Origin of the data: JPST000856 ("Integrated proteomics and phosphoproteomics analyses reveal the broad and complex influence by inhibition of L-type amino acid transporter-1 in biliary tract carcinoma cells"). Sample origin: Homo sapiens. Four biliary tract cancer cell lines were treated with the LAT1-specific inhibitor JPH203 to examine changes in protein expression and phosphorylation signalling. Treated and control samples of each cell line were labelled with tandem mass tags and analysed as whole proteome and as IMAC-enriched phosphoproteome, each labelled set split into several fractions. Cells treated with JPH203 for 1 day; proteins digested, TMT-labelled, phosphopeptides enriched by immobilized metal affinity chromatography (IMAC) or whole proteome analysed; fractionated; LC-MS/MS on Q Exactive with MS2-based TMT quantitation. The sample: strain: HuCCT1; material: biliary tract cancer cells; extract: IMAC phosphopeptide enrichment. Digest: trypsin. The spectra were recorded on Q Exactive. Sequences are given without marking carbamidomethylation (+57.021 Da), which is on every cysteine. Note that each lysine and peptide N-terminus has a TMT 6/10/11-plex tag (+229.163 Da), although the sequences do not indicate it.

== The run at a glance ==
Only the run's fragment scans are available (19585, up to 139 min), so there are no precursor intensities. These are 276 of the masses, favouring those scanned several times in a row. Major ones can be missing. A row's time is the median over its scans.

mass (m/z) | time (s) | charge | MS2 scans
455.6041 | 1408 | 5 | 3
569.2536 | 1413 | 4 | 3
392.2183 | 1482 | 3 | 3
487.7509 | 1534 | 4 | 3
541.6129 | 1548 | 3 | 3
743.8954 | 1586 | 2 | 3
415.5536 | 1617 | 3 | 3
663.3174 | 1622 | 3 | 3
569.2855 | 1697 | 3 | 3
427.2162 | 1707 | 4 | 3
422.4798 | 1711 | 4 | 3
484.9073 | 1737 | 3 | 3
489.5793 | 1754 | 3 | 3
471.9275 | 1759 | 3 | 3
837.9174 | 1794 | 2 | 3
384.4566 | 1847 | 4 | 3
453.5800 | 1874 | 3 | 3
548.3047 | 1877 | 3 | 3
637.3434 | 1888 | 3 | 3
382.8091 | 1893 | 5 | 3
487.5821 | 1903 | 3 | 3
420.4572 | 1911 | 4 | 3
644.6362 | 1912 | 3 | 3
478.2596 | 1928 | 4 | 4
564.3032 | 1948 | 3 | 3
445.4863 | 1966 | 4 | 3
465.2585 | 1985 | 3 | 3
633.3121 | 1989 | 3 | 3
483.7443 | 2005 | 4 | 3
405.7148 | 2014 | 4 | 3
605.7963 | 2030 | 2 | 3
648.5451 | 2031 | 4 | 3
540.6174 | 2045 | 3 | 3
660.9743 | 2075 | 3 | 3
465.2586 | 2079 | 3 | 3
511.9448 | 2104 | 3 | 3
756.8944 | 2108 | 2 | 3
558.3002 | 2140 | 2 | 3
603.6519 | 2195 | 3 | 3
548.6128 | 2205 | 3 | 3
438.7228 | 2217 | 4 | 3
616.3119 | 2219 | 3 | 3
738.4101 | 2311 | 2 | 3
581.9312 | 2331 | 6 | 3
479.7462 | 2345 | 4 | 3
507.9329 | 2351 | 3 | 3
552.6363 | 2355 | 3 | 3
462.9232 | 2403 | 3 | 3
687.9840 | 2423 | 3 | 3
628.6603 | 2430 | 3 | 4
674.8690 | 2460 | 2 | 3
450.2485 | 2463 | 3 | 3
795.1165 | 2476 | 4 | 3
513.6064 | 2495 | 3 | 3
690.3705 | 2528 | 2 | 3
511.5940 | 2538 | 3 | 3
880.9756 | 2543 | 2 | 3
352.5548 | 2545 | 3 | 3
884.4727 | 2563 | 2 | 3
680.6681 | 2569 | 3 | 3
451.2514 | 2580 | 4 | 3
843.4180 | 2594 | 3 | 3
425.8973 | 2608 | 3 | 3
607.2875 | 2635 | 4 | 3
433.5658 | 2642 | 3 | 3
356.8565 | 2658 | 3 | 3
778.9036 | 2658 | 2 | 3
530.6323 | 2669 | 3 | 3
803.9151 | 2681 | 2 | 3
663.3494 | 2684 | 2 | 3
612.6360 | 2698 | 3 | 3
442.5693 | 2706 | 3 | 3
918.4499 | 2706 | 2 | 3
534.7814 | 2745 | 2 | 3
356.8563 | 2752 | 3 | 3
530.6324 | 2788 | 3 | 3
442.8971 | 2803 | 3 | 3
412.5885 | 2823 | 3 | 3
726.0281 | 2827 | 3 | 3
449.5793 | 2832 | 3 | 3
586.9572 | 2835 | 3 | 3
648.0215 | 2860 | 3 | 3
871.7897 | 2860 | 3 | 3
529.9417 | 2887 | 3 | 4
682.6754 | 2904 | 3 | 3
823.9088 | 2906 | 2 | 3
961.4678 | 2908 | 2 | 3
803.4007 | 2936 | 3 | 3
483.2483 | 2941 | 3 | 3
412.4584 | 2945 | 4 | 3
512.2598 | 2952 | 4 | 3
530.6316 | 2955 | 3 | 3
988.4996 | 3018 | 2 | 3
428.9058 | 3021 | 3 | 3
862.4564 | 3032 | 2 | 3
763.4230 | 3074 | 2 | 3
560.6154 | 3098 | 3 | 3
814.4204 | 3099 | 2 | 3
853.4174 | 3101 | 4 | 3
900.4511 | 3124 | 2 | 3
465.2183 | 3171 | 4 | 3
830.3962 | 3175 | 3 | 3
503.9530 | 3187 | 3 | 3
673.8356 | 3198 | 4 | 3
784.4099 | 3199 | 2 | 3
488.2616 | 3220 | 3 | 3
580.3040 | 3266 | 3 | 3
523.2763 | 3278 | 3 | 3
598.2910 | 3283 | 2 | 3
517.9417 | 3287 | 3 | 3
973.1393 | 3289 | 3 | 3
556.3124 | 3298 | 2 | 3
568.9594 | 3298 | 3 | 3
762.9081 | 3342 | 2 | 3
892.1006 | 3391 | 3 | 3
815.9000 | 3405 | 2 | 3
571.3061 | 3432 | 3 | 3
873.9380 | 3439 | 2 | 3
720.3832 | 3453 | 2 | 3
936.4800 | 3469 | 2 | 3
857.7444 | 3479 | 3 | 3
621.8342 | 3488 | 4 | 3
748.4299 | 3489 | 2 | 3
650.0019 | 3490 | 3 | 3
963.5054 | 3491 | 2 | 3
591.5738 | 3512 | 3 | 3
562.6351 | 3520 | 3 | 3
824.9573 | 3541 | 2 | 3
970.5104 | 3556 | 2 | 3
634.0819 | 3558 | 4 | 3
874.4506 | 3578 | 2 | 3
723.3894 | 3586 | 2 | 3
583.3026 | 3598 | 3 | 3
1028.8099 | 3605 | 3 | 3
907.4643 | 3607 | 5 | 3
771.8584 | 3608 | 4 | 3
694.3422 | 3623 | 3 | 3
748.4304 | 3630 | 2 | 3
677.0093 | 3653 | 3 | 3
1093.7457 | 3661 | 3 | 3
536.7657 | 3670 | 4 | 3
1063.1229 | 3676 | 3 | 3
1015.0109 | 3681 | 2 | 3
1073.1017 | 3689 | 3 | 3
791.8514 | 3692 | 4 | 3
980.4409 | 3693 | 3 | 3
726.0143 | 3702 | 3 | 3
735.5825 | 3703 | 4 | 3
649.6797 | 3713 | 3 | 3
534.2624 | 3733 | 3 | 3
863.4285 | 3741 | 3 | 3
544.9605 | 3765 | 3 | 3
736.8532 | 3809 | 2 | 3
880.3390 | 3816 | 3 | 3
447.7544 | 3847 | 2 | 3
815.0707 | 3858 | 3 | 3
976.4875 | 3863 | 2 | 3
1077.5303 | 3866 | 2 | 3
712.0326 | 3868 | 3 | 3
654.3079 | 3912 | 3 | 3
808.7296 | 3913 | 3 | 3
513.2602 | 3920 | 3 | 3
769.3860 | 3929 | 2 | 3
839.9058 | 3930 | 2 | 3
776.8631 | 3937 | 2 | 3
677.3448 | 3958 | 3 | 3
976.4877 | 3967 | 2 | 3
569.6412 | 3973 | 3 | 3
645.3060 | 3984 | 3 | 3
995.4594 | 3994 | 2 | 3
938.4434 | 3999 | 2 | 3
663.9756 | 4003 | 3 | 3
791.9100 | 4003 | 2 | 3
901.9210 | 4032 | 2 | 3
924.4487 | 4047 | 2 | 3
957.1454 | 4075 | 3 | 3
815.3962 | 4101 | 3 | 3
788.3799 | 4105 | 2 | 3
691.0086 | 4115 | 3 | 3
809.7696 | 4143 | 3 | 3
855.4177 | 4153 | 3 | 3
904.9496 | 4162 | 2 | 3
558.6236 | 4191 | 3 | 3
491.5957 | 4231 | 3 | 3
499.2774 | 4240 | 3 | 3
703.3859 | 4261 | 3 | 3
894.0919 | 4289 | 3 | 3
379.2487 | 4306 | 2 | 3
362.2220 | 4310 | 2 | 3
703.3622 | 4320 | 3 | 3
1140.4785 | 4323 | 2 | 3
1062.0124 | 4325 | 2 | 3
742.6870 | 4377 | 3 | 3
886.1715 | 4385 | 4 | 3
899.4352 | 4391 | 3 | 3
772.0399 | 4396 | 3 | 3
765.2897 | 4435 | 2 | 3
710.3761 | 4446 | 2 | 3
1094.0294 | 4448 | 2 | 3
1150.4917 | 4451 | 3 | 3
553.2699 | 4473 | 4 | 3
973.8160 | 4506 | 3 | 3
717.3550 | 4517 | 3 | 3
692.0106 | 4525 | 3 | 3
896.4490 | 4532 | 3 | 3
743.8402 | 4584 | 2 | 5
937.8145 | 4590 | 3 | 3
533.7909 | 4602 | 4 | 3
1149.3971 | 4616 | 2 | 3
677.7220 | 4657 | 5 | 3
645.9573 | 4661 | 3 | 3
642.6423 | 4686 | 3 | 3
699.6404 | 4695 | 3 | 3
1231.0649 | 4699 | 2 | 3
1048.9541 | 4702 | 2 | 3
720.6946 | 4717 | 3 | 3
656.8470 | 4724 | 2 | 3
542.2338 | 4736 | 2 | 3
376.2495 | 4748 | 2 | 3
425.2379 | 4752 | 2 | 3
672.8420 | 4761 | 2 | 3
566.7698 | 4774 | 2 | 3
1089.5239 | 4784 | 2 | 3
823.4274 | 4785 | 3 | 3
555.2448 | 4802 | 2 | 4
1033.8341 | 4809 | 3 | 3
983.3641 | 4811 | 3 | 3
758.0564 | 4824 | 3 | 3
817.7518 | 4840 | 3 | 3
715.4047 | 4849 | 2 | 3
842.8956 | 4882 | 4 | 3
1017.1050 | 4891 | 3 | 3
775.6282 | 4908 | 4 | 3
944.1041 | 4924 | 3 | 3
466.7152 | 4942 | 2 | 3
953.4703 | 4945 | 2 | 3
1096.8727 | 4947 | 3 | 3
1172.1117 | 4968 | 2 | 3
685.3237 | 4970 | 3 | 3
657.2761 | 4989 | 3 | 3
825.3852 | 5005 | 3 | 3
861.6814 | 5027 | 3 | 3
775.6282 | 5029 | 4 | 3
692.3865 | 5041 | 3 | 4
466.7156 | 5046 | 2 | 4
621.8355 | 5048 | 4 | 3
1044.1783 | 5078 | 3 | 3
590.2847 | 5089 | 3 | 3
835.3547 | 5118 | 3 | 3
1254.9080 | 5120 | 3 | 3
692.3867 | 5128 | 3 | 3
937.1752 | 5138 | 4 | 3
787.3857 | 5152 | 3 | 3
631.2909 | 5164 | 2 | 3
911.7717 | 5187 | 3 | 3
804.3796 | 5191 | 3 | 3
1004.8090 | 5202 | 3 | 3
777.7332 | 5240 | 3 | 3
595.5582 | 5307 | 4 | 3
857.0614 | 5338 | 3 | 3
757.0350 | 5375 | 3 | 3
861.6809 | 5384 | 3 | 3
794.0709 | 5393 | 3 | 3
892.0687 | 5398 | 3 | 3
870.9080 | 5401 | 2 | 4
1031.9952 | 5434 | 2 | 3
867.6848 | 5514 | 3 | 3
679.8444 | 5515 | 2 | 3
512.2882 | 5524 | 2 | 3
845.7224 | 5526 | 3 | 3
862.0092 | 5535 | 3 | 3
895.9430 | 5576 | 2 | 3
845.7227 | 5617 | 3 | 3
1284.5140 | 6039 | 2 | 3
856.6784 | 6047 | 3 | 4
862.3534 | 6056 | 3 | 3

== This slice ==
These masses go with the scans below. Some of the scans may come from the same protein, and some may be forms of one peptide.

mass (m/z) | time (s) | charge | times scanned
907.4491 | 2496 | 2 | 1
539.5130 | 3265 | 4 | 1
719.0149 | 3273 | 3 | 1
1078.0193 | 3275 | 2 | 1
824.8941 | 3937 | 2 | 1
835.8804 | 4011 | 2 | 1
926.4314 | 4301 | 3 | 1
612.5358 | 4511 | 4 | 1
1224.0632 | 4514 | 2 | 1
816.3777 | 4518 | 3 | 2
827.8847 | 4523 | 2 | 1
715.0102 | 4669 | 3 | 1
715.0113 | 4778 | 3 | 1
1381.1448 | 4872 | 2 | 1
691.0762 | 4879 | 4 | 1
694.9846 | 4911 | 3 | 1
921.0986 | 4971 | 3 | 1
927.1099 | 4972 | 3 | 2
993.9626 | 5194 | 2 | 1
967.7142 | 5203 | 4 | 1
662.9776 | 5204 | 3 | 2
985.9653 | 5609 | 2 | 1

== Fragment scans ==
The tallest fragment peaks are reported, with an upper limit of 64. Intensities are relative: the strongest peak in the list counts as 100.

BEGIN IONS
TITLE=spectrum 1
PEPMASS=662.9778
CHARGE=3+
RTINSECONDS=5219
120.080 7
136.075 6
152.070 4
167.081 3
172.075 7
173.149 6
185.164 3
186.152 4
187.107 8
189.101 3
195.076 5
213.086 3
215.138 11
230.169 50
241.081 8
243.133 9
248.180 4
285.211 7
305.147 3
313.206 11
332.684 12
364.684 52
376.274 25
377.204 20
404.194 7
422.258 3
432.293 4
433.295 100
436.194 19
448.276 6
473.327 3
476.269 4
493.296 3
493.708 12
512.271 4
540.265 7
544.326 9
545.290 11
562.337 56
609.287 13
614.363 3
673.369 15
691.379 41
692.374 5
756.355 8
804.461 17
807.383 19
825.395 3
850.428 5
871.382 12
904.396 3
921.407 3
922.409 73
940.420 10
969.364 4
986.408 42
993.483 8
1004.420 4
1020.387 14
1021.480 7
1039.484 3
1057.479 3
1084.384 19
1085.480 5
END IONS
Best match: M[Oxidation]YS[Phospho]FDDVLEEGK (0.99)
Source protein: LIM domain only protein 7 (LMO7, Q8WWI1)
Peak annotations: 433.295 [y2], 562.337 [y3], 230.169 [tag ion], 986.408 [b6-H3PO4], 691.379 [y4], 376.274 [y1], 377.204 [b1], 1084.384 [b6], 804.461 [y5], 673.369 [y4-H2O], 1020.387 [b6-CH4SO], 609.287 [b3-H3PO4], 871.382 [b5-H3PO4], 215.138 [int. LE-CO], 544.326 [y3-H2O], 243.133 [int. LE], 756.355 [b4-H3PO4], 540.265 [b2], 120.080 [F immonium], 136.075 [Y immonium], 1085.480 [b7-H3PO4], 476.269 [b2-CH4SO], 969.364 [b5], 512.271 [a2]

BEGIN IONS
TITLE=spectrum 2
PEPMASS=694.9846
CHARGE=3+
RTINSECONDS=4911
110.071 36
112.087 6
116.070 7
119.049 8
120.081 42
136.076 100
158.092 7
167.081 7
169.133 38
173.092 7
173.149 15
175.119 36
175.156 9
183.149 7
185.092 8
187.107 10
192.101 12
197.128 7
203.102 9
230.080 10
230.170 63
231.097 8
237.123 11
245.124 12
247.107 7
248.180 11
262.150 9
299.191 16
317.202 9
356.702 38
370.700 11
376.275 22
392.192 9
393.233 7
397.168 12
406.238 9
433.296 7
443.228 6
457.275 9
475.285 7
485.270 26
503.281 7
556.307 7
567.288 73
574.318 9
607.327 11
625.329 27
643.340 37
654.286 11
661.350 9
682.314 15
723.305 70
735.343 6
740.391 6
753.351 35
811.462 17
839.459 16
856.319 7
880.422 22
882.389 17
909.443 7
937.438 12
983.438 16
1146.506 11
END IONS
Best match: SWAS[Phospho]PVYTEADGTFSR (0.70); else S[Phospho]WASPVYTEADGTFSR (0.25)
These differ only in where the modification sits.
Source protein: a variant or close relative of LIM domain only protein 7 (LMO7, Q8WWI1)
Peak annotations under the best match: 136.076 [Y immonium], 567.288 [y5], 723.305 [b4-H2O], 230.170 [tag ion], 120.081 [F immonium], 169.133 [int. PV-CO], 643.340 [b4-H3PO4], 175.119 [y1], 753.351 [y7], 485.270 [b2-H2O], 882.389 [y8], 839.459 [b6-H3PO4], 983.438 [y9], 682.314 [y6], 245.124 [y2-NH3], 937.438 [b6], 1146.506 [y10], 317.202 [b1], 203.102 [int. TE-CO], 392.192 [y3-NH3], 262.150 [y2], 574.318 [b3], 231.097 [int. TE], 158.092 [y1-NH3], 909.443 [a6], 197.128 [int. PV], 503.281 [b2], 556.307 [b3-H2O], 475.285 [a2], 740.391 [b5-H3PO4], 112.087 [R-NH3 immonium], 735.343 [y7-H2O]

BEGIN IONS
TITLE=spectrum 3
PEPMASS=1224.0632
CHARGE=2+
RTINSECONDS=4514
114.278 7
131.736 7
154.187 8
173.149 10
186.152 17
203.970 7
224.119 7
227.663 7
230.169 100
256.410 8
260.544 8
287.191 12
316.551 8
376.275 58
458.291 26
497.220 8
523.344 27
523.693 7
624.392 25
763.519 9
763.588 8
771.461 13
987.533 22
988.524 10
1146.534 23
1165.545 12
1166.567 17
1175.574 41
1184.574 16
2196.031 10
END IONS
Best match: GGREGFES[Phospho]DTDSEFTFK (0.70); else GGREGFESDT[Phospho]DSEFTFK (0.20)
These differ only in where the modification sits.
Source protein: LIM domain only protein 7 (LMO7, Q8WWI1)
Peak annotations under the best match: 230.169 [tag ion], 376.275 [y1], 523.344 [y2], 624.392 [y3], 1146.534 [b9-H3PO4], 987.533 [y6], 771.461 [y4], 287.191 [b1]

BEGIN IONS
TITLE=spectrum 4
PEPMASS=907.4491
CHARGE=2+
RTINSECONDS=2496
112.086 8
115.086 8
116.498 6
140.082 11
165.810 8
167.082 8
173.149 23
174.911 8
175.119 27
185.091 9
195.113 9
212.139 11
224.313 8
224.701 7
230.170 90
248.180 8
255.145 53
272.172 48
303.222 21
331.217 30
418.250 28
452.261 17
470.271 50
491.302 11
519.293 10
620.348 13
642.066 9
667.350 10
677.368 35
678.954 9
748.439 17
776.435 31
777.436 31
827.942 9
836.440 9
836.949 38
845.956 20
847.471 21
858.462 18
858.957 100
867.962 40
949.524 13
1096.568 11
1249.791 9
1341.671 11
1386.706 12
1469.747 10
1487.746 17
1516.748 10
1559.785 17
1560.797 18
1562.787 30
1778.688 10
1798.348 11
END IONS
Best match: TSTTGVATTQS[Phospho]PTPR (0.90)
Source protein: LIM domain only protein 7 (LMO7, Q8WWI1)
Peak annotations: 230.170 [tag ion], 255.145 [y2-NH3], 470.271 [y4], 272.172 [y2], 677.368 [b5], 777.436 [b6 iso1], 776.435 [b6], 331.217 [b1], 418.250 [b2], 175.119 [y1], 847.471 [b7], 303.222 [a1], 858.462 [precursor-H3PO4++], 748.439 [a6], 452.261 [y4-H2O], 620.348 [b4], 491.302 [a3], 1096.568 [y11-H3PO4], 667.350 [y6-H3PO4], 519.293 [b3], 112.086 [R-NH3 immonium]

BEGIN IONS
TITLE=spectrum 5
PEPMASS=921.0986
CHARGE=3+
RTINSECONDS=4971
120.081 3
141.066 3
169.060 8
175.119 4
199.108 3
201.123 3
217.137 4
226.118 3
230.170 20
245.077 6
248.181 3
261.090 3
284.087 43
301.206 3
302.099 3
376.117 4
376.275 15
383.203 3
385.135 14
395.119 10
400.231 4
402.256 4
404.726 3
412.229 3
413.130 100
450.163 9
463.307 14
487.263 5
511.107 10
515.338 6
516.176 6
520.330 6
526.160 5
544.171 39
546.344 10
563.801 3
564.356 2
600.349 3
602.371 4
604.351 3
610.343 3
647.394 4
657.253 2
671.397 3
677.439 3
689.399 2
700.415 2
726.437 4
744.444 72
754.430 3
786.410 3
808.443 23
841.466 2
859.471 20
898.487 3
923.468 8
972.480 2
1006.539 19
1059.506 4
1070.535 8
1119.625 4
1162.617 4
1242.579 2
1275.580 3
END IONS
Best match: ATLSSTS[Phospho]GLDLMSESGEGEISPQR (0.40); else ATLSST[Phospho]SGLDLMSESGEGEISPQR (0.40)
These differ only in where the modification sits.
Source protein: LIM domain only protein 7 (LMO7, Q8WWI1), if the peptide is right
Peak annotations under the best match: 230.170 [tag ion], 859.471 [b7-H3PO4], 515.338 [b3], 487.263 [y4], 175.119 [y1], 1059.506 [y10], 602.371 [b4], 402.256 [b2], 400.231 [y3], 301.206 [b1], 786.410 [y7], 600.349 [y5], 1275.580 [y12], 383.203 [y3-NH3], 671.397 [b5-H2O], 1242.579 [b10], 972.480 [y9], 689.399 [b5]

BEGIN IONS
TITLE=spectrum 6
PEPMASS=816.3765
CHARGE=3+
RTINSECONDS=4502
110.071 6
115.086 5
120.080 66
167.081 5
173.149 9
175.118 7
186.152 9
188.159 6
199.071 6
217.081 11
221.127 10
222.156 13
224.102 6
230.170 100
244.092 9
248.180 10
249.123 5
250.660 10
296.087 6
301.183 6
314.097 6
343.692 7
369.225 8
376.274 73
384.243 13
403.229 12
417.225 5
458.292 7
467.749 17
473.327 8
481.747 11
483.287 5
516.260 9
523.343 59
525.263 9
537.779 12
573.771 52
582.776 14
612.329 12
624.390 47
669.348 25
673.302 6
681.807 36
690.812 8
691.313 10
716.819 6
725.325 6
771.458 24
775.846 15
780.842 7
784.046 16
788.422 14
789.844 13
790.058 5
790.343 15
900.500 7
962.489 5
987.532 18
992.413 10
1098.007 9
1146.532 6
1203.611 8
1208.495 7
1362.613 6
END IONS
Best match: GGREGFES[Phospho]DTDSEFTFK (0.90); else GGREGFESDT[Phospho]DSEFTFK (0.10)
These differ only in where the modification sits.
Source protein: LIM domain only protein 7 (LMO7, Q8WWI1)
Peak annotations under the best match: 230.170 [tag ion], 376.274 [y1], 120.080 [F immonium], 523.343 [y2], 573.771 [b9-H3PO4++], 624.390 [y3], 681.807 [b11-H3PO4++], 669.348 [b5-NH3], 771.458 [y4], 987.532 [y6], 790.343 [b13-H3PO4++ iso1], 789.844 [b13-H3PO4++], 612.329 [b4-NH3], 481.747 [b7++], 217.081 [int. DT], 250.660 [b3++], 221.127 [int. FT-CO], 516.260 [b8-H3PO4++], 1203.611 [y8], 900.500 [y5], 343.692 [b5++], 1362.613 [b11-H3PO4], 199.071 [int. DT-H2O], 725.325 [b12-H3PO4++], 1146.532 [b9-H3PO4], 483.287 [b3-NH3], 249.123 [int. FT], 962.489 [b7], 417.225 [b6++]

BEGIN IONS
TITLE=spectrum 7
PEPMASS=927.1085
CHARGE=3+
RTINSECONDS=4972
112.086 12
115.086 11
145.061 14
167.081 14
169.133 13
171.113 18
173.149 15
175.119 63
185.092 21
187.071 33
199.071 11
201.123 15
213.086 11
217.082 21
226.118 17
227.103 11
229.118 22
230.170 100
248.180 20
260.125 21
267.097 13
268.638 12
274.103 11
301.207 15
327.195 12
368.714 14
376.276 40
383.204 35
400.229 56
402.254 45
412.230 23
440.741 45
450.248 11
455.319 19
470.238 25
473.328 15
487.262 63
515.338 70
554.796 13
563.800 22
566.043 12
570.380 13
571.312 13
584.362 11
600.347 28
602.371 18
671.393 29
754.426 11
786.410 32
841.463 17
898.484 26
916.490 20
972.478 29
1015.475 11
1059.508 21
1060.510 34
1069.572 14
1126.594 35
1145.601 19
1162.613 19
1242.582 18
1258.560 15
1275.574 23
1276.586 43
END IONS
Best match: ATLSS[Phospho]TSGLDLM[Oxidation]SESGEGEISPQR via the M+2 peak (0.55); else ATLSST[Phospho]SGLDLM[Oxidation]SESGEGEISPQR via the M+2 peak (0.20); else ATLSSTS[Phospho]GLDLM[Oxidation]SESGEGEISPQR via the M+2 peak (0.20)
These differ only in where the modification sits.
Source protein: LIM domain only protein 7 (LMO7, Q8WWI1)
Peak annotations under the best match: 230.170 [tag ion], 515.338 [b3], 487.262 [y4], 175.119 [y1], 400.229 [y3], 402.254 [b2], 1276.586 [y12 iso1], 383.204 [y3-NH3], 1060.510 [y10 iso1], 187.071 [int. GE], 786.410 [y7], 972.478 [y9], 671.393 [b5-H3PO4], 600.347 [y5], 470.238 [y4-NH3], 1275.574 [y12], 229.118 [int. LD], 1059.508 [y10], 185.092 [int. SP], 217.082 [int. SE], 916.490 [b8-H3PO4], 602.371 [b4], 1242.582 [b10], 171.113 [int. GL], 226.118 [int. PQ], 201.123 [int. LS], 1258.560 [y12-NH3], 301.207 [b1], 145.061 [int. SG], 167.081 [int. SP-H2O], 112.086 [R-NH3 immonium], 274.103 [int. ESG], 199.071 [int. SE-H2O], 584.362 [b4-H2O]

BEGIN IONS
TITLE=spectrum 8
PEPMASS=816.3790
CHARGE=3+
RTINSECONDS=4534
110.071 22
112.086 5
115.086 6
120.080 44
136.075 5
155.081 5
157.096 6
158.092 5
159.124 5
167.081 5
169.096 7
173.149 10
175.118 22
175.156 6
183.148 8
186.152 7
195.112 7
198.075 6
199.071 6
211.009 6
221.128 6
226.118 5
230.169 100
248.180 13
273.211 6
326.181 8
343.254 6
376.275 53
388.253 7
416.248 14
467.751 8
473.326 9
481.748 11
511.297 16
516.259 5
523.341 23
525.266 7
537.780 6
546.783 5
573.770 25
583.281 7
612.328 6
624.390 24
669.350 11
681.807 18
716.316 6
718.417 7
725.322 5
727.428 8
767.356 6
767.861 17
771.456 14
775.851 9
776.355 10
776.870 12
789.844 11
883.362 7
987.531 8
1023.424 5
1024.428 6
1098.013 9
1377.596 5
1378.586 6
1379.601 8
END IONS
The same precursor as scan 6. The peaks in common include scan 6's b7++, y1, y2, y3, y4 and y6.
Best match: GGREGFES[Phospho]DTDSEFTFK (0.98)
Source protein: LIM domain only protein 7 (LMO7, Q8WWI1)
Peak annotations: 230.169 [tag ion], 376.275 [y1], 120.080 [F immonium], 573.770 [b9-H3PO4++], 624.390 [y3], 523.341 [y2], 681.807 [b11-H3PO4++], 771.456 [y4], 789.844 [b13-H3PO4++], 481.748 [b7++], 669.350 [b5-NH3], 987.531 [y6], 612.328 [b4-NH3], 516.259 [b8-H3PO4++], 725.322 [b12-H3PO4++], 112.086 [R-NH3 immonium]

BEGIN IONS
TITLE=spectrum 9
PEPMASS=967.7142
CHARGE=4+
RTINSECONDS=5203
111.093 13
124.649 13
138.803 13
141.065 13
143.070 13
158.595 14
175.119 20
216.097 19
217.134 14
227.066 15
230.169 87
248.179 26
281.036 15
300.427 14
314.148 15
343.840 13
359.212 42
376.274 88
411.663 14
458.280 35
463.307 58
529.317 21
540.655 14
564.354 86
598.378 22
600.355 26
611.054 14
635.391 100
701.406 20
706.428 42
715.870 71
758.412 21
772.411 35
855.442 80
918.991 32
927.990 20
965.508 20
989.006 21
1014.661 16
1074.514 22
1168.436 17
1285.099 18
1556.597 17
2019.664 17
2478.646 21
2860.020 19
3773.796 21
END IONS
Best match: EVAATEEDVTRLPS[Phospho]PTS[Phospho]PFSSLSQDQAATSK (0.45); else EVAATEEDVTRLPS[Phospho]PTSPFSSLS[Phospho]QDQAATSK (0.10); else EVAATEEDVTRLPS[Phospho]PTSPFSS[Phospho]LSQDQAATSK (0.10); else EVAATEEDVTRLPS[Phospho]PTSPFS[Phospho]SLSQDQAATSK (0.10)
These differ only in where the modification sits.
Source protein: LIM domain only protein 7 (LMO7, Q8WWI1), if the peptide is right
Peak annotations under the best match: 635.391 [y4], 376.274 [y1], 230.169 [tag ion], 564.354 [y3], 855.442 [b14-H3PO4++], 715.870 [b11++], 463.307 [y2], 706.428 [y5], 359.212 [b1], 458.280 [b2], 772.411 [b12++], 600.355 [b4], 1074.514 [b8], 529.317 [b3], 701.406 [b5], 216.097 [int. SQ]

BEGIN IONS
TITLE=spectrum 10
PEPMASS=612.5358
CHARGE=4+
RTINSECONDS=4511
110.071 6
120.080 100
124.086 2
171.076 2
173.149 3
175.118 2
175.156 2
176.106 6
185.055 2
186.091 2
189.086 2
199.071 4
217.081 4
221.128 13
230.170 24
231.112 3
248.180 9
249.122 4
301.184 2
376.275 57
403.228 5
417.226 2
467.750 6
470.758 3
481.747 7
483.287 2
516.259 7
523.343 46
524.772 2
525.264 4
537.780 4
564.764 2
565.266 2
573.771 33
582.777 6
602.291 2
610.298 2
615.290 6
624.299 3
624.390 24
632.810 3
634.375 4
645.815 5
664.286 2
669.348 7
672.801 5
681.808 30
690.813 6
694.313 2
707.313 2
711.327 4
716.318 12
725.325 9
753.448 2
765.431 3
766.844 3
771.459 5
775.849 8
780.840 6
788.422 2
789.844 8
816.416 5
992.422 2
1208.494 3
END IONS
The same neutral mass as scan 8, in a different charge state and at about the same time. Shared peaks include scan 8's b7++, y1, y2, y3 and y4.
Best match: GGREGFES[Phospho]DTDSEFTFK (0.70); else GGREGFESDT[Phospho]DSEFTFK (0.25)
These differ only in where the modification sits.
Source protein: LIM domain only protein 7 (LMO7, Q8WWI1)
Peak annotations under the best match: 120.080 [F immonium], 376.275 [y1], 523.343 [y2], 573.771 [b9-H3PO4++], 681.808 [b11-H3PO4++], 624.390 [y3], 230.170 [tag ion], 221.128 [int. FT-CO], 725.325 [b12-H3PO4++], 789.844 [b13-H3PO4++], 481.747 [b7++], 516.259 [b8-H3PO4++], 669.348 [b5-NH3], 816.416 [b6-NH3], 771.459 [y4], 249.122 [int. FT], 217.081 [int. DT], 199.071 [int. DT-H2O], 231.112 [int. FT-H2O], 624.299 [b10-H3PO4++], 753.448 [y4-H2O], 417.226 [b6++], 483.287 [b3-NH3], 189.086 [int. DT-CO]

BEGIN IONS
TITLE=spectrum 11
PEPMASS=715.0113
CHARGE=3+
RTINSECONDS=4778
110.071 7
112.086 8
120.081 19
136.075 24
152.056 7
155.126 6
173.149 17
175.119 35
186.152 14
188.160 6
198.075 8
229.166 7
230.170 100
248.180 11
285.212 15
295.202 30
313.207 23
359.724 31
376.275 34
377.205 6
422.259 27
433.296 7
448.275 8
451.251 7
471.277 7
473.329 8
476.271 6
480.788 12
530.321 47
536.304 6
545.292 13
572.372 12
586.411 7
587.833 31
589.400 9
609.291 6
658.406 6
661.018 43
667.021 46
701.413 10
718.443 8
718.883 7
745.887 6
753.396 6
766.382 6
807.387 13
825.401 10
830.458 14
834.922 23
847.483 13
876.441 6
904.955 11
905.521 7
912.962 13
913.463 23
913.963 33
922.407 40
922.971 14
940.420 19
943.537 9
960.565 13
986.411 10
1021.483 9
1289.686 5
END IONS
Compared with scan 1, this peptide measures about 156.10 Da heavier. Shared peaks include scan 1's b1. Shifted by that mass: that scan's y2 to 589.400 (y3 here), y3 to 718.443 (y4 here), y4 to 847.483 (y5 here), y5 to 960.565 (y6 here).
Best match: M[Oxidation]YS[Phospho]FDDVLEEGKR (0.99)
Source protein: LIM domain only protein 7 (LMO7, Q8WWI1)
Peak annotations: 230.170 [tag ion], 530.321 [y7++], 175.119 [y1], 359.724 [y4++], 587.833 [y8++], 295.202 [y3++], 136.075 [Y immonium], 834.922 [y12-H3PO4++], 120.081 [F immonium], 830.458 [y5-NH3], 847.483 [y5], 960.565 [y6], 480.788 [y6++], 572.372 [y3-NH3], 701.413 [y4-NH3], 986.411 [b6-H3PO4], 943.537 [y6-NH3], 589.400 [y3], 718.443 [y4], 112.086 [R-NH3 immonium], 718.883 [y10++], 609.291 [b3-H3PO4], 753.396 [y11-H3PO4++], 377.205 [b1], 476.271 [b2-CH4SO], 1289.686 [y9]

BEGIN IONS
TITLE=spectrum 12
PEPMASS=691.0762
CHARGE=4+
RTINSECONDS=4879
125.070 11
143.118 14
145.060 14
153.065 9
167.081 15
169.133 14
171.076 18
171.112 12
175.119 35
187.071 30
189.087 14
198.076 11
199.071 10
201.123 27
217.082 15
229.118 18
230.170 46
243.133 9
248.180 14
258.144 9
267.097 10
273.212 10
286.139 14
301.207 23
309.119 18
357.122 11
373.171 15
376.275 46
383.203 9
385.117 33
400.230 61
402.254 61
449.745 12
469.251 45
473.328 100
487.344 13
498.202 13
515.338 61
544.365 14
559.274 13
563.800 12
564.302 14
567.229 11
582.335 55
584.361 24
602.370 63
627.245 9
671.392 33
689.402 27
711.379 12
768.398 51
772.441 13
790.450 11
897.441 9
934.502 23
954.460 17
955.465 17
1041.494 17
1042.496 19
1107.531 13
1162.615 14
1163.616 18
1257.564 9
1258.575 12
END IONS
Best match: ATLSSTSGLDLMSESGEGEIS[Phospho]PQR (0.99)
Source protein: LIM domain only protein 7 (LMO7, Q8WWI1)
Peak annotations: 602.370 [b4], 402.254 [b2], 515.338 [b3], 400.230 [y3], 582.335 [y5-H3PO4], 768.398 [y7-H3PO4], 230.170 [tag ion], 469.251 [y4-H3PO4], 175.119 [y1], 671.392 [b5-H2O], 187.071 [int. GE], 689.402 [b5], 201.123 [int. LS], 584.361 [b4-H2O], 934.502 [b8], 301.207 [b1], 1042.496 [y10-H3PO4 iso1], 1163.616 [b10 iso1], 229.118 [int. LD], 171.076 [int. ST-H2O], 1041.494 [y10-H3PO4], 955.465 [y9-H3PO4 iso1], 954.460 [y9-H3PO4], 217.082 [int. SE], 373.171 [int. SGLD], 1162.615 [b10], 143.118 [int. GL-CO], 145.060 [int. SG], 189.087 [int. ST], 286.139 [int. GLD], 487.344 [a3], 772.441 [b6-H2O], 711.379 [y6-H3PO4], 171.112 [int. GL], 1258.575 [y12-H3PO4 iso1], 790.450 [b6], 567.229 [y4], 199.071 [int. SE-H2O], 273.212 [a1], 383.203 [y3-NH3], 243.133 [int. EI], 897.441 [y8-H3PO4], 1257.564 [y12-H3PO4], 258.144 [int. SGL]

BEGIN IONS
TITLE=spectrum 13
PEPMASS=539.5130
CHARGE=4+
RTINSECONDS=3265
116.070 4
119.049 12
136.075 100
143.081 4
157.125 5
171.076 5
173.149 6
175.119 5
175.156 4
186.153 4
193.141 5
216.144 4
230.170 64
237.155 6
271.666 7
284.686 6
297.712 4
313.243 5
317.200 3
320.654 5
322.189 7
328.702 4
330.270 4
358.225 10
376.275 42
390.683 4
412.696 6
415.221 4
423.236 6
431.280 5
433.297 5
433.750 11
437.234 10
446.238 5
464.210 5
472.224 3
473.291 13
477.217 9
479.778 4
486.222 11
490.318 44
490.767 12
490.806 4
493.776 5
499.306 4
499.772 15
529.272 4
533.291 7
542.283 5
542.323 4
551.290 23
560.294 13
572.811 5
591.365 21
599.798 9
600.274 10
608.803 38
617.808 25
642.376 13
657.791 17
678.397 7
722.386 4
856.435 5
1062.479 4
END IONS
Best match: SRS[Phospho]TTELDDYSTNK (0.90)
Source protein: LIM domain only protein 7 (LMO7, Q8WWI1)
Peak annotations: 136.075 [Y immonium], 230.170 [tag ion], 490.318 [y2], 376.275 [y1], 608.803 [b9-H3PO4++], 551.290 [b8-H3PO4++], 591.365 [y3], 657.791 [b9++], 473.291 [y2-NH3], 486.222 [b6++], 600.274 [b8++], 437.234 [b6-H3PO4++], 477.217 [b6-H2O++], 678.397 [y4], 322.189 [b4-H3PO4++], 271.666 [b3-H3PO4++], 237.155 [b2++], 412.696 [b5-H2O++], 493.776 [b7-H3PO4++], 320.654 [b3++], 542.323 [b3-H3PO4], 317.200 [b1]

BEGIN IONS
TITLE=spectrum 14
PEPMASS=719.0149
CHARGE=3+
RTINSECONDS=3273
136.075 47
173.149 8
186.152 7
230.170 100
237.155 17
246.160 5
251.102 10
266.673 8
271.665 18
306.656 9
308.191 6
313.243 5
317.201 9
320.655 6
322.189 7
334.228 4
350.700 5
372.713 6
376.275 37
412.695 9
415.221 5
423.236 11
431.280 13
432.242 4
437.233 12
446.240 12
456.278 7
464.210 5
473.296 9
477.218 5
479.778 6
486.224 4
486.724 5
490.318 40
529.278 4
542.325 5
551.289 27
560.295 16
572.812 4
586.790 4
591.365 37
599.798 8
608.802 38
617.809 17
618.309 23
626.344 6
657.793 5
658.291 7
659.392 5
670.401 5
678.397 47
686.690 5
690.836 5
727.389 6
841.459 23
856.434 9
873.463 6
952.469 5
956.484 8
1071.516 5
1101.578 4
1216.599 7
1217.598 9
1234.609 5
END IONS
The same neutral mass as scan 13, in a different charge state and at about the same time. Recurring here: scan 13's b2++, b3++, b6++, b9++, y1, y2, y3 and y4.
Best match: SRS[Phospho]TTELDDYSTNK (0.98)
Source protein: LIM domain only protein 7 (LMO7, Q8WWI1)
Peak annotations: 230.170 [tag ion], 136.075 [Y immonium], 678.397 [y4], 490.318 [y2], 608.802 [b9-H3PO4++], 376.275 [y1], 591.365 [y3], 551.289 [b8-H3PO4++], 841.459 [y5], 271.665 [b3-H3PO4++], 237.155 [b2++], 437.233 [b6-H3PO4++], 251.102 [int. YS], 317.201 [b1], 412.695 [b5-H2O++], 1217.598 [b9-H3PO4 iso1], 956.484 [y6], 1216.599 [b9-H3PO4], 456.278 [b2-NH3], 658.291 [b9++ iso1], 322.189 [b4-H3PO4++], 372.713 [b5-H3PO4++], 873.463 [b6-H3PO4], 320.655 [b3++], 477.218 [b6-H2O++], 657.793 [b9++], 486.724 [b6++ iso1], 542.325 [b3-H3PO4], 1071.516 [y7], 486.224 [b6++], 1101.578 [b8-H3PO4]

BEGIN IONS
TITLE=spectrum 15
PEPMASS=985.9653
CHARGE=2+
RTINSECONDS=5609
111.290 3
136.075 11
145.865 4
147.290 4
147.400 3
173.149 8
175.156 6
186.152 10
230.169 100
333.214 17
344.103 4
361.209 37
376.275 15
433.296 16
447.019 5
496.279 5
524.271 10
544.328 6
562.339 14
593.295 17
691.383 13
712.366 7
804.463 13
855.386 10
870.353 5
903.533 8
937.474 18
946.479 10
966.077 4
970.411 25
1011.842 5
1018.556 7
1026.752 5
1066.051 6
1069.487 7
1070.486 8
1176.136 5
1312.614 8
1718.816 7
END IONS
Against scan 1, the neutral mass is about 16.00 Da lighter. The peaks in common include that scan's y1, y2, y3, y4 and y5. Moved by the same mass: that scan's b1 to 361.209, b2 to 524.271.
Best match: MYS[Phospho]FDDVLEEGK (0.99)
Source protein: LIM domain only protein 7 (LMO7, Q8WWI1)
Peak annotations: 230.169 [tag ion], 361.209 [b1], 970.411 [b6-H3PO4], 333.214 [a1], 593.295 [b3-H3PO4], 433.296 [y2], 376.275 [y1], 562.339 [y3], 691.383 [y4], 804.463 [y5], 136.075 [Y immonium], 524.271 [b2], 855.386 [b5-H3PO4], 1070.486 [b7-H3PO4 iso1], 903.533 [y6], 1018.556 [y7], 1069.487 [b7-H3PO4], 544.328 [y3-H2O], 496.279 [a2]

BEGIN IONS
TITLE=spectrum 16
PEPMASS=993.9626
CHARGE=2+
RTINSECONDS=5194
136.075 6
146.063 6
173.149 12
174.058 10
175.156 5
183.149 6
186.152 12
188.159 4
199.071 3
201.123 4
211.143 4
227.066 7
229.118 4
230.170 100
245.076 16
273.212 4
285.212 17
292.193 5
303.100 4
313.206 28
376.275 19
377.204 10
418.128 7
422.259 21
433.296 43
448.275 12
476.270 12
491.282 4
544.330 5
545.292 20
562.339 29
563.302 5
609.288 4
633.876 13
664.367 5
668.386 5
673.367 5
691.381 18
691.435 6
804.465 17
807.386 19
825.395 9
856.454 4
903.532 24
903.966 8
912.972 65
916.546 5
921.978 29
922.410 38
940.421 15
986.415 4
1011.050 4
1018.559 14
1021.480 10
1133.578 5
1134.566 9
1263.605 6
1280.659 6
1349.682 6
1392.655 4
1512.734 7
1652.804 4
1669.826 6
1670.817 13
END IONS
Same neutral mass as scan 1, at another charge and at about the same time. Shared peaks include that scan's b1, y1, y2, y3, y4 and y5.
Best match: M[Oxidation]YS[Phospho]FDDVLEEGK (0.99)
Source protein: LIM domain only protein 7 (LMO7, Q8WWI1)
Peak annotations: 230.170 [tag ion], 433.296 [y2], 562.339 [y3], 903.532 [y6], 376.275 [y1], 691.381 [y4], 804.465 [y5], 1018.559 [y7], 476.270 [b2-CH4SO], 377.204 [b1], 1512.734 [y11-H3PO4], 1349.682 [y10-H3PO4], 136.075 [Y immonium], 1280.659 [y9], 673.367 [y4-H2O], 1133.578 [y8], 544.330 [y3-H2O], 609.288 [b3-H3PO4], 986.415 [b6-H3PO4]

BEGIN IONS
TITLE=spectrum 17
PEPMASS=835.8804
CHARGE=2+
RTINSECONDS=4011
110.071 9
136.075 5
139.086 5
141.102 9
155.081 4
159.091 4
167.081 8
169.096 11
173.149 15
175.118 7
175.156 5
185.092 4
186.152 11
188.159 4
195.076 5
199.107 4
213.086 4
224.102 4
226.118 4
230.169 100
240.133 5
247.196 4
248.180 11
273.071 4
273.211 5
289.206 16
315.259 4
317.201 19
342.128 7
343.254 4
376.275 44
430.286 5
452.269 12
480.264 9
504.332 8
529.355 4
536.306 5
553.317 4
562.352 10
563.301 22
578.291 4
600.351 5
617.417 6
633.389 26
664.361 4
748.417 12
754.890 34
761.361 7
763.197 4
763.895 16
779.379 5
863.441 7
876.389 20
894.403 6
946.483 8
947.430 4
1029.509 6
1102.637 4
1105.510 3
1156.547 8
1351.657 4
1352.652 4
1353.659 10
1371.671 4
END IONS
Best match: SYT[Phospho]M[Oxidation]DDAWK (0.99)
Source protein: LIM domain only protein 7 (LMO7, Q8WWI1)
Peak annotations: 230.169 [tag ion], 376.275 [y1], 633.389 [y3], 563.301 [b3-H3PO4], 317.201 [b1], 289.206 [a1], 748.417 [y4], 452.269 [a2], 562.352 [y2], 480.264 [b2], 946.483 [y6-CH4SO], 863.441 [y5], 136.075 [Y immonium], 159.091 [W immonium]

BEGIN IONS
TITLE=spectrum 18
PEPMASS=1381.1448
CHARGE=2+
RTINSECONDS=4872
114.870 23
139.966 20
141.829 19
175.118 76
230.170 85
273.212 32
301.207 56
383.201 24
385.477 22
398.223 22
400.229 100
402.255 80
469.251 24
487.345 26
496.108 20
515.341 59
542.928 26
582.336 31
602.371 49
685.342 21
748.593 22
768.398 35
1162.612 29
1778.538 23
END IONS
Same neutral mass as scan 12, at another charge and at about the same time. Shared peaks include scan 12's b1, b2, b3, b4, b10, y1 and y3.
Best match: ATLSSTSGLDLMSESGEGEIS[Phospho]PQR (0.90)
Source protein: LIM domain only protein 7 (LMO7, Q8WWI1)
Peak annotations: 400.229 [y3], 230.170 [tag ion], 402.255 [b2], 175.118 [y1], 515.341 [b3], 301.207 [b1], 602.371 [b4], 768.398 [y7-H3PO4], 273.212 [a1], 582.336 [y5-H3PO4], 1162.612 [b10], 487.345 [a3], 469.251 [y4-H3PO4], 383.201 [y3-NH3]

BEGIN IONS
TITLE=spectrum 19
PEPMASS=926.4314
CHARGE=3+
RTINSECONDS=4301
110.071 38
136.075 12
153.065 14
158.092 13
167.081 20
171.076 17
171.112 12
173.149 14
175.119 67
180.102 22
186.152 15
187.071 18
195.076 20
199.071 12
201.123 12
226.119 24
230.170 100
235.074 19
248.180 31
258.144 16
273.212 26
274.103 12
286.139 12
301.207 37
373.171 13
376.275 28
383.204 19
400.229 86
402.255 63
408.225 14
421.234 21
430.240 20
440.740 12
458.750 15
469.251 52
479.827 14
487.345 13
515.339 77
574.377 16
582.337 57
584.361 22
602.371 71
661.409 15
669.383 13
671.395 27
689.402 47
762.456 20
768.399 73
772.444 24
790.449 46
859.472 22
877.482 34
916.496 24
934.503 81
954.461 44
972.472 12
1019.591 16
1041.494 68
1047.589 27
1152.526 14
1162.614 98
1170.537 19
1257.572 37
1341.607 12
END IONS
Against scan 12, the neutral mass is about 16.00 Da heavier. The peaks in common include scan 12's b3, b4, b5, b6, b8, b10, y1 and y3.
Best match: ATLSSTSGLDLM[Oxidation]SESGEGEIS[Phospho]PQR (0.99)
Source protein: LIM domain only protein 7 (LMO7, Q8WWI1)
Peak annotations: 230.170 [tag ion], 1162.614 [b10], 400.229 [y3], 934.503 [b8], 515.339 [b3], 768.399 [y7-H3PO4], 602.371 [b4], 1041.494 [y10-H3PO4], 175.119 [y1], 402.255 [b2], 582.337 [y5-H3PO4], 469.251 [y4-H3PO4], 689.402 [b5], 790.449 [b6], 954.461 [y9-H3PO4], 1257.572 [y12-H3PO4], 301.207 [b1], 877.482 [b7], 671.395 [b5-H2O], 1047.589 [b9], 273.212 [a1], 226.119 [int. PQ], 916.496 [b8-H2O], 772.444 [b6-H2O], 584.361 [b4-H2O], 859.472 [b7-H2O], 762.456 [a6], 383.204 [y3-NH3], 1170.537 [y11-H3PO4], 235.074 [int. M[Oxidation]S], 187.071 [int. GE], 258.144 [int. SGL], 1019.591 [a9], 574.377 [a4], 661.409 [a5], 487.345 [a3], 158.092 [y1-NH3], 373.171 [int. SGLD], 201.123 [int. LS], 274.103 [int. ESG], 286.139 [int. GLD], 171.112 [int. GL]

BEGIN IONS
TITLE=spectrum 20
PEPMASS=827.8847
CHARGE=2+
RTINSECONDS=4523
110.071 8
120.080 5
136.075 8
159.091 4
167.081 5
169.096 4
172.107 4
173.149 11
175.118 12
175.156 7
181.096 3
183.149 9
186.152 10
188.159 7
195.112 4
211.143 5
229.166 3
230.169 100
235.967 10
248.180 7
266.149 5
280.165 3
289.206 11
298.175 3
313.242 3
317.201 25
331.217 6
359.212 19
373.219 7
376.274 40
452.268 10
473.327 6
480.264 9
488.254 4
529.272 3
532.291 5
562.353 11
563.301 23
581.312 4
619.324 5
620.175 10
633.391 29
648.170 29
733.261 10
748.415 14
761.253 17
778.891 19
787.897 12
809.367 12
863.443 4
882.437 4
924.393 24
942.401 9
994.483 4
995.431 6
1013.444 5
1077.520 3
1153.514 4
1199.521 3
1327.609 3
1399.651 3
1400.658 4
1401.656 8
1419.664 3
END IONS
Against scan 17, the neutral mass is about 15.99 Da lighter. Recurring here: scan 17's b1, b2, y1, y2, y3, y4 and y5.
Best match: SYT[Phospho]MDDAWK (0.99)
Source protein: LIM domain only protein 7 (LMO7, Q8WWI1)
Peak annotations: 230.169 [tag ion], 376.274 [y1], 633.391 [y3], 317.201 [b1], 924.393 [b6-H3PO4], 563.301 [b3-H3PO4], 778.891 [precursor-H3PO4++], 748.415 [y4], 809.367 [b5-H3PO4], 562.353 [y2], 289.206 [a1], 452.268 [a2], 480.264 [b2], 136.075 [Y immonium], 995.431 [b7-H3PO4], 159.091 [W immonium], 994.483 [y6], 863.443 [y5], 1077.520 [y7-H3PO4]

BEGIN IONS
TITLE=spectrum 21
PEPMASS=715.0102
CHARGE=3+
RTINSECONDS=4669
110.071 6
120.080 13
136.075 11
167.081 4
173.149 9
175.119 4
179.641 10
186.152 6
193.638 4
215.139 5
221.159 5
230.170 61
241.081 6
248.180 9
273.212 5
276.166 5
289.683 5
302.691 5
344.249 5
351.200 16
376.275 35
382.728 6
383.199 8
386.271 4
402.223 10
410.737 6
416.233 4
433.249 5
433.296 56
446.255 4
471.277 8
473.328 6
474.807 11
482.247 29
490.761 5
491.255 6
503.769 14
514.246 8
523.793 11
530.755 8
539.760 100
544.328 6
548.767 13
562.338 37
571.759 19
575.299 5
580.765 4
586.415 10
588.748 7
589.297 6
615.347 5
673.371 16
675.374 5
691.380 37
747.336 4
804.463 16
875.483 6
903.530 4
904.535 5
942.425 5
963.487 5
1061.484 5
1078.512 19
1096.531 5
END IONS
Against scan 1, this peptide measures about 156.10 Da heavier. The peaks in common include scan 1's y1, y2, y3, y4 and y5.
Best match: RM[Oxidation]YS[Phospho]FDDVLEEGK (0.99)
Source protein: LIM domain only protein 7 (LMO7, Q8WWI1)
Peak annotations: 230.170 [tag ion], 433.296 [y2], 691.380 [y4], 562.338 [y3], 376.275 [y1], 571.759 [b7-H3PO4++], 804.463 [y5], 673.371 [y4-H2O], 120.080 [F immonium], 136.075 [Y immonium], 383.199 [b4-H3PO4++], 514.246 [b6-H3PO4++], 544.328 [y3-H2O], 904.535 [y6 iso1], 903.530 [y6], 386.271 [b1], 193.638 [b1++]

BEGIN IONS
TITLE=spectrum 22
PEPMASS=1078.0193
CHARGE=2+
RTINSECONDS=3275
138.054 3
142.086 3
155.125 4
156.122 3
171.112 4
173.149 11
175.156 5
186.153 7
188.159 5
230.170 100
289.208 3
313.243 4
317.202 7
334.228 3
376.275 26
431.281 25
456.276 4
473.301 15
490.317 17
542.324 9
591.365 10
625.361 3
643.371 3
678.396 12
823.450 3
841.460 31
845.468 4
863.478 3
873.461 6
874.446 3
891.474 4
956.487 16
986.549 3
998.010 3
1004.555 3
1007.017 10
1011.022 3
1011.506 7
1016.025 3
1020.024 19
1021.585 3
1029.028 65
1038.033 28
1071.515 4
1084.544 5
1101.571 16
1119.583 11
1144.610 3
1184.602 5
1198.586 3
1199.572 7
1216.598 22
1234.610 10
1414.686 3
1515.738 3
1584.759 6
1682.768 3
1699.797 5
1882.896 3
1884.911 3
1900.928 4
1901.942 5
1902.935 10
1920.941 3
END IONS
The same neutral mass as scan 13, at another charge and at about the same time. Shared peaks include that scan's b1, y1, y2, y3 and y4.
Best match: SRS[Phospho]TTELDDYSTNK (0.95)
Source protein: LIM domain only protein 7 (LMO7, Q8WWI1)
Peak annotations: 230.170 [tag ion], 1029.028 [precursor-H3PO4++], 841.460 [y5], 376.275 [y1], 1216.598 [b9-H3PO4], 490.317 [y2], 956.487 [y6], 1101.571 [b8-H3PO4], 473.301 [b2], 678.396 [y4], 591.365 [y3], 542.324 [b3-H3PO4], 317.202 [b1], 873.461 [b6-H3PO4], 1584.759 [y12-H3PO4], 1184.602 [y8], 456.276 [b2-NH3], 1071.515 [y7], 643.371 [b4-H3PO4], 986.549 [b7-H3PO4], 289.208 [a1], 1515.738 [y11], 823.450 [y5-H2O], 1414.686 [y10]

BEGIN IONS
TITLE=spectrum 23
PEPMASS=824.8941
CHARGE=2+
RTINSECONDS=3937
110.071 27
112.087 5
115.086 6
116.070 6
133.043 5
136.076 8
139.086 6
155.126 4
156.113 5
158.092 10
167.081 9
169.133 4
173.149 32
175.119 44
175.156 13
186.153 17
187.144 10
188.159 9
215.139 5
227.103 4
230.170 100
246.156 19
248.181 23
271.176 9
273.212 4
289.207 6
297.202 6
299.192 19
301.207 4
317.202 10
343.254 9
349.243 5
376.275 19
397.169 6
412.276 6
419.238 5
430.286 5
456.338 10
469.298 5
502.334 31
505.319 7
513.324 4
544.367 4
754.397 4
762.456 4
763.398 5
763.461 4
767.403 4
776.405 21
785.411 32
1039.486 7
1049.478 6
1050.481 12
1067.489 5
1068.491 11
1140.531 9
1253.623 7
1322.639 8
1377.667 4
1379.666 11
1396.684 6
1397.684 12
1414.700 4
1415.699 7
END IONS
Best match: SLT[Phospho]SCSSDITLR (0.35); else S[Phospho]LTSCSSDITLR (0.25); else SLTS[Phospho]CSSDITLR (0.15); else SLTSCS[Phospho]SDITLR (0.05)
These differ only in where the modification sits.
Source protein: LIM domain only protein 7 (LMO7, Q8WWI1)
Peak annotations under the best match: 230.170 [tag ion], 175.119 [y1], 502.334 [y4], 158.092 [y1-NH3], 317.202 [b1], 271.176 [y2-NH3], 289.207 [a1], 412.276 [b2-H2O], 1049.478 [b8-H3PO4], 112.087 [R-NH3 immonium], 430.286 [b2], 133.043 [C(cam) immonium], 513.324 [b3-H3PO4]

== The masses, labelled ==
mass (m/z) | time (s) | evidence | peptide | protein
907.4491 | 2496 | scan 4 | TSTTGVATTQS[Phospho]PTPR | LMO7
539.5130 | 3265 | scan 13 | SRS[Phospho]TTELDDYSTNK | LMO7
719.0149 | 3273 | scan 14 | SRS[Phospho]TTELDDYSTNK | LMO7
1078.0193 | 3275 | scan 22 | SRS[Phospho]TTELDDYSTNK | LMO7
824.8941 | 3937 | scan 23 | SLT[Phospho]SCSSDITLR (site uncertain) | LMO7
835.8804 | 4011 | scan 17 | SYT[Phospho]M[Oxidation]DDAWK | LMO7
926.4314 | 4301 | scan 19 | ATLSSTSGLDLM[Oxidation]SESGEGEIS[Phospho]PQR | LMO7
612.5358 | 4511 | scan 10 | GGREGFES[Phospho]DTDSEFTFK (site uncertain) | LMO7
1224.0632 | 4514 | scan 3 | GGREGFES[Phospho]DTDSEFTFK (site uncertain) | LMO7
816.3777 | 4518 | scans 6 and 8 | GGREGFES[Phospho]DTDSEFTFK | LMO7
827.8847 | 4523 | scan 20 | SYT[Phospho]MDDAWK | LMO7
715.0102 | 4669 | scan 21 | RM[Oxidation]YS[Phospho]FDDVLEEGK | LMO7
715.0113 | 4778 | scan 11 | M[Oxidation]YS[Phospho]FDDVLEEGKR | LMO7
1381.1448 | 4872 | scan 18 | ATLSSTSGLDLMSESGEGEIS[Phospho]PQR | LMO7
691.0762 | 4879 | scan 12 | ATLSSTSGLDLMSESGEGEIS[Phospho]PQR | LMO7
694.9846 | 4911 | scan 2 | SWAS[Phospho]PVYTEADGTFSR (site uncertain) | a variant or close relative of LMO7
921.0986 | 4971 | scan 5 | ATLSSTS[Phospho]GLDLMSESGEGEISPQR (only a guess) | LMO7, if the peptide is right
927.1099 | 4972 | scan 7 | ATLSS[Phospho]TSGLDLM[Oxidation]SESGEGEISPQR via the M+2 peak (site uncertain) | LMO7
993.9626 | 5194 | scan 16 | M[Oxidation]YS[Phospho]FDDVLEEGK | LMO7
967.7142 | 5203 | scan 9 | EVAATEEDVTRLPS[Phospho]PTS[Phospho]PFSSLSQDQAATSK (only a guess) | LMO7, if the peptide is right
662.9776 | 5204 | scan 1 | M[Oxidation]YS[Phospho]FDDVLEEGK | LMO7
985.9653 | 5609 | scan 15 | MYS[Phospho]FDDVLEEGK | LMO7

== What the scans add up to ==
- Scans 1, 2, 3, 4, 6, 7, 8, 10, 11, 12, 13, 14, 15, 16, 17, 18, 19, 20, 21, 22 and 23: 10 peptides of LIM domain only protein 7 (LMO7, Q8WWI1) or of its close relatives. Scans 5 and 9 may belong here too.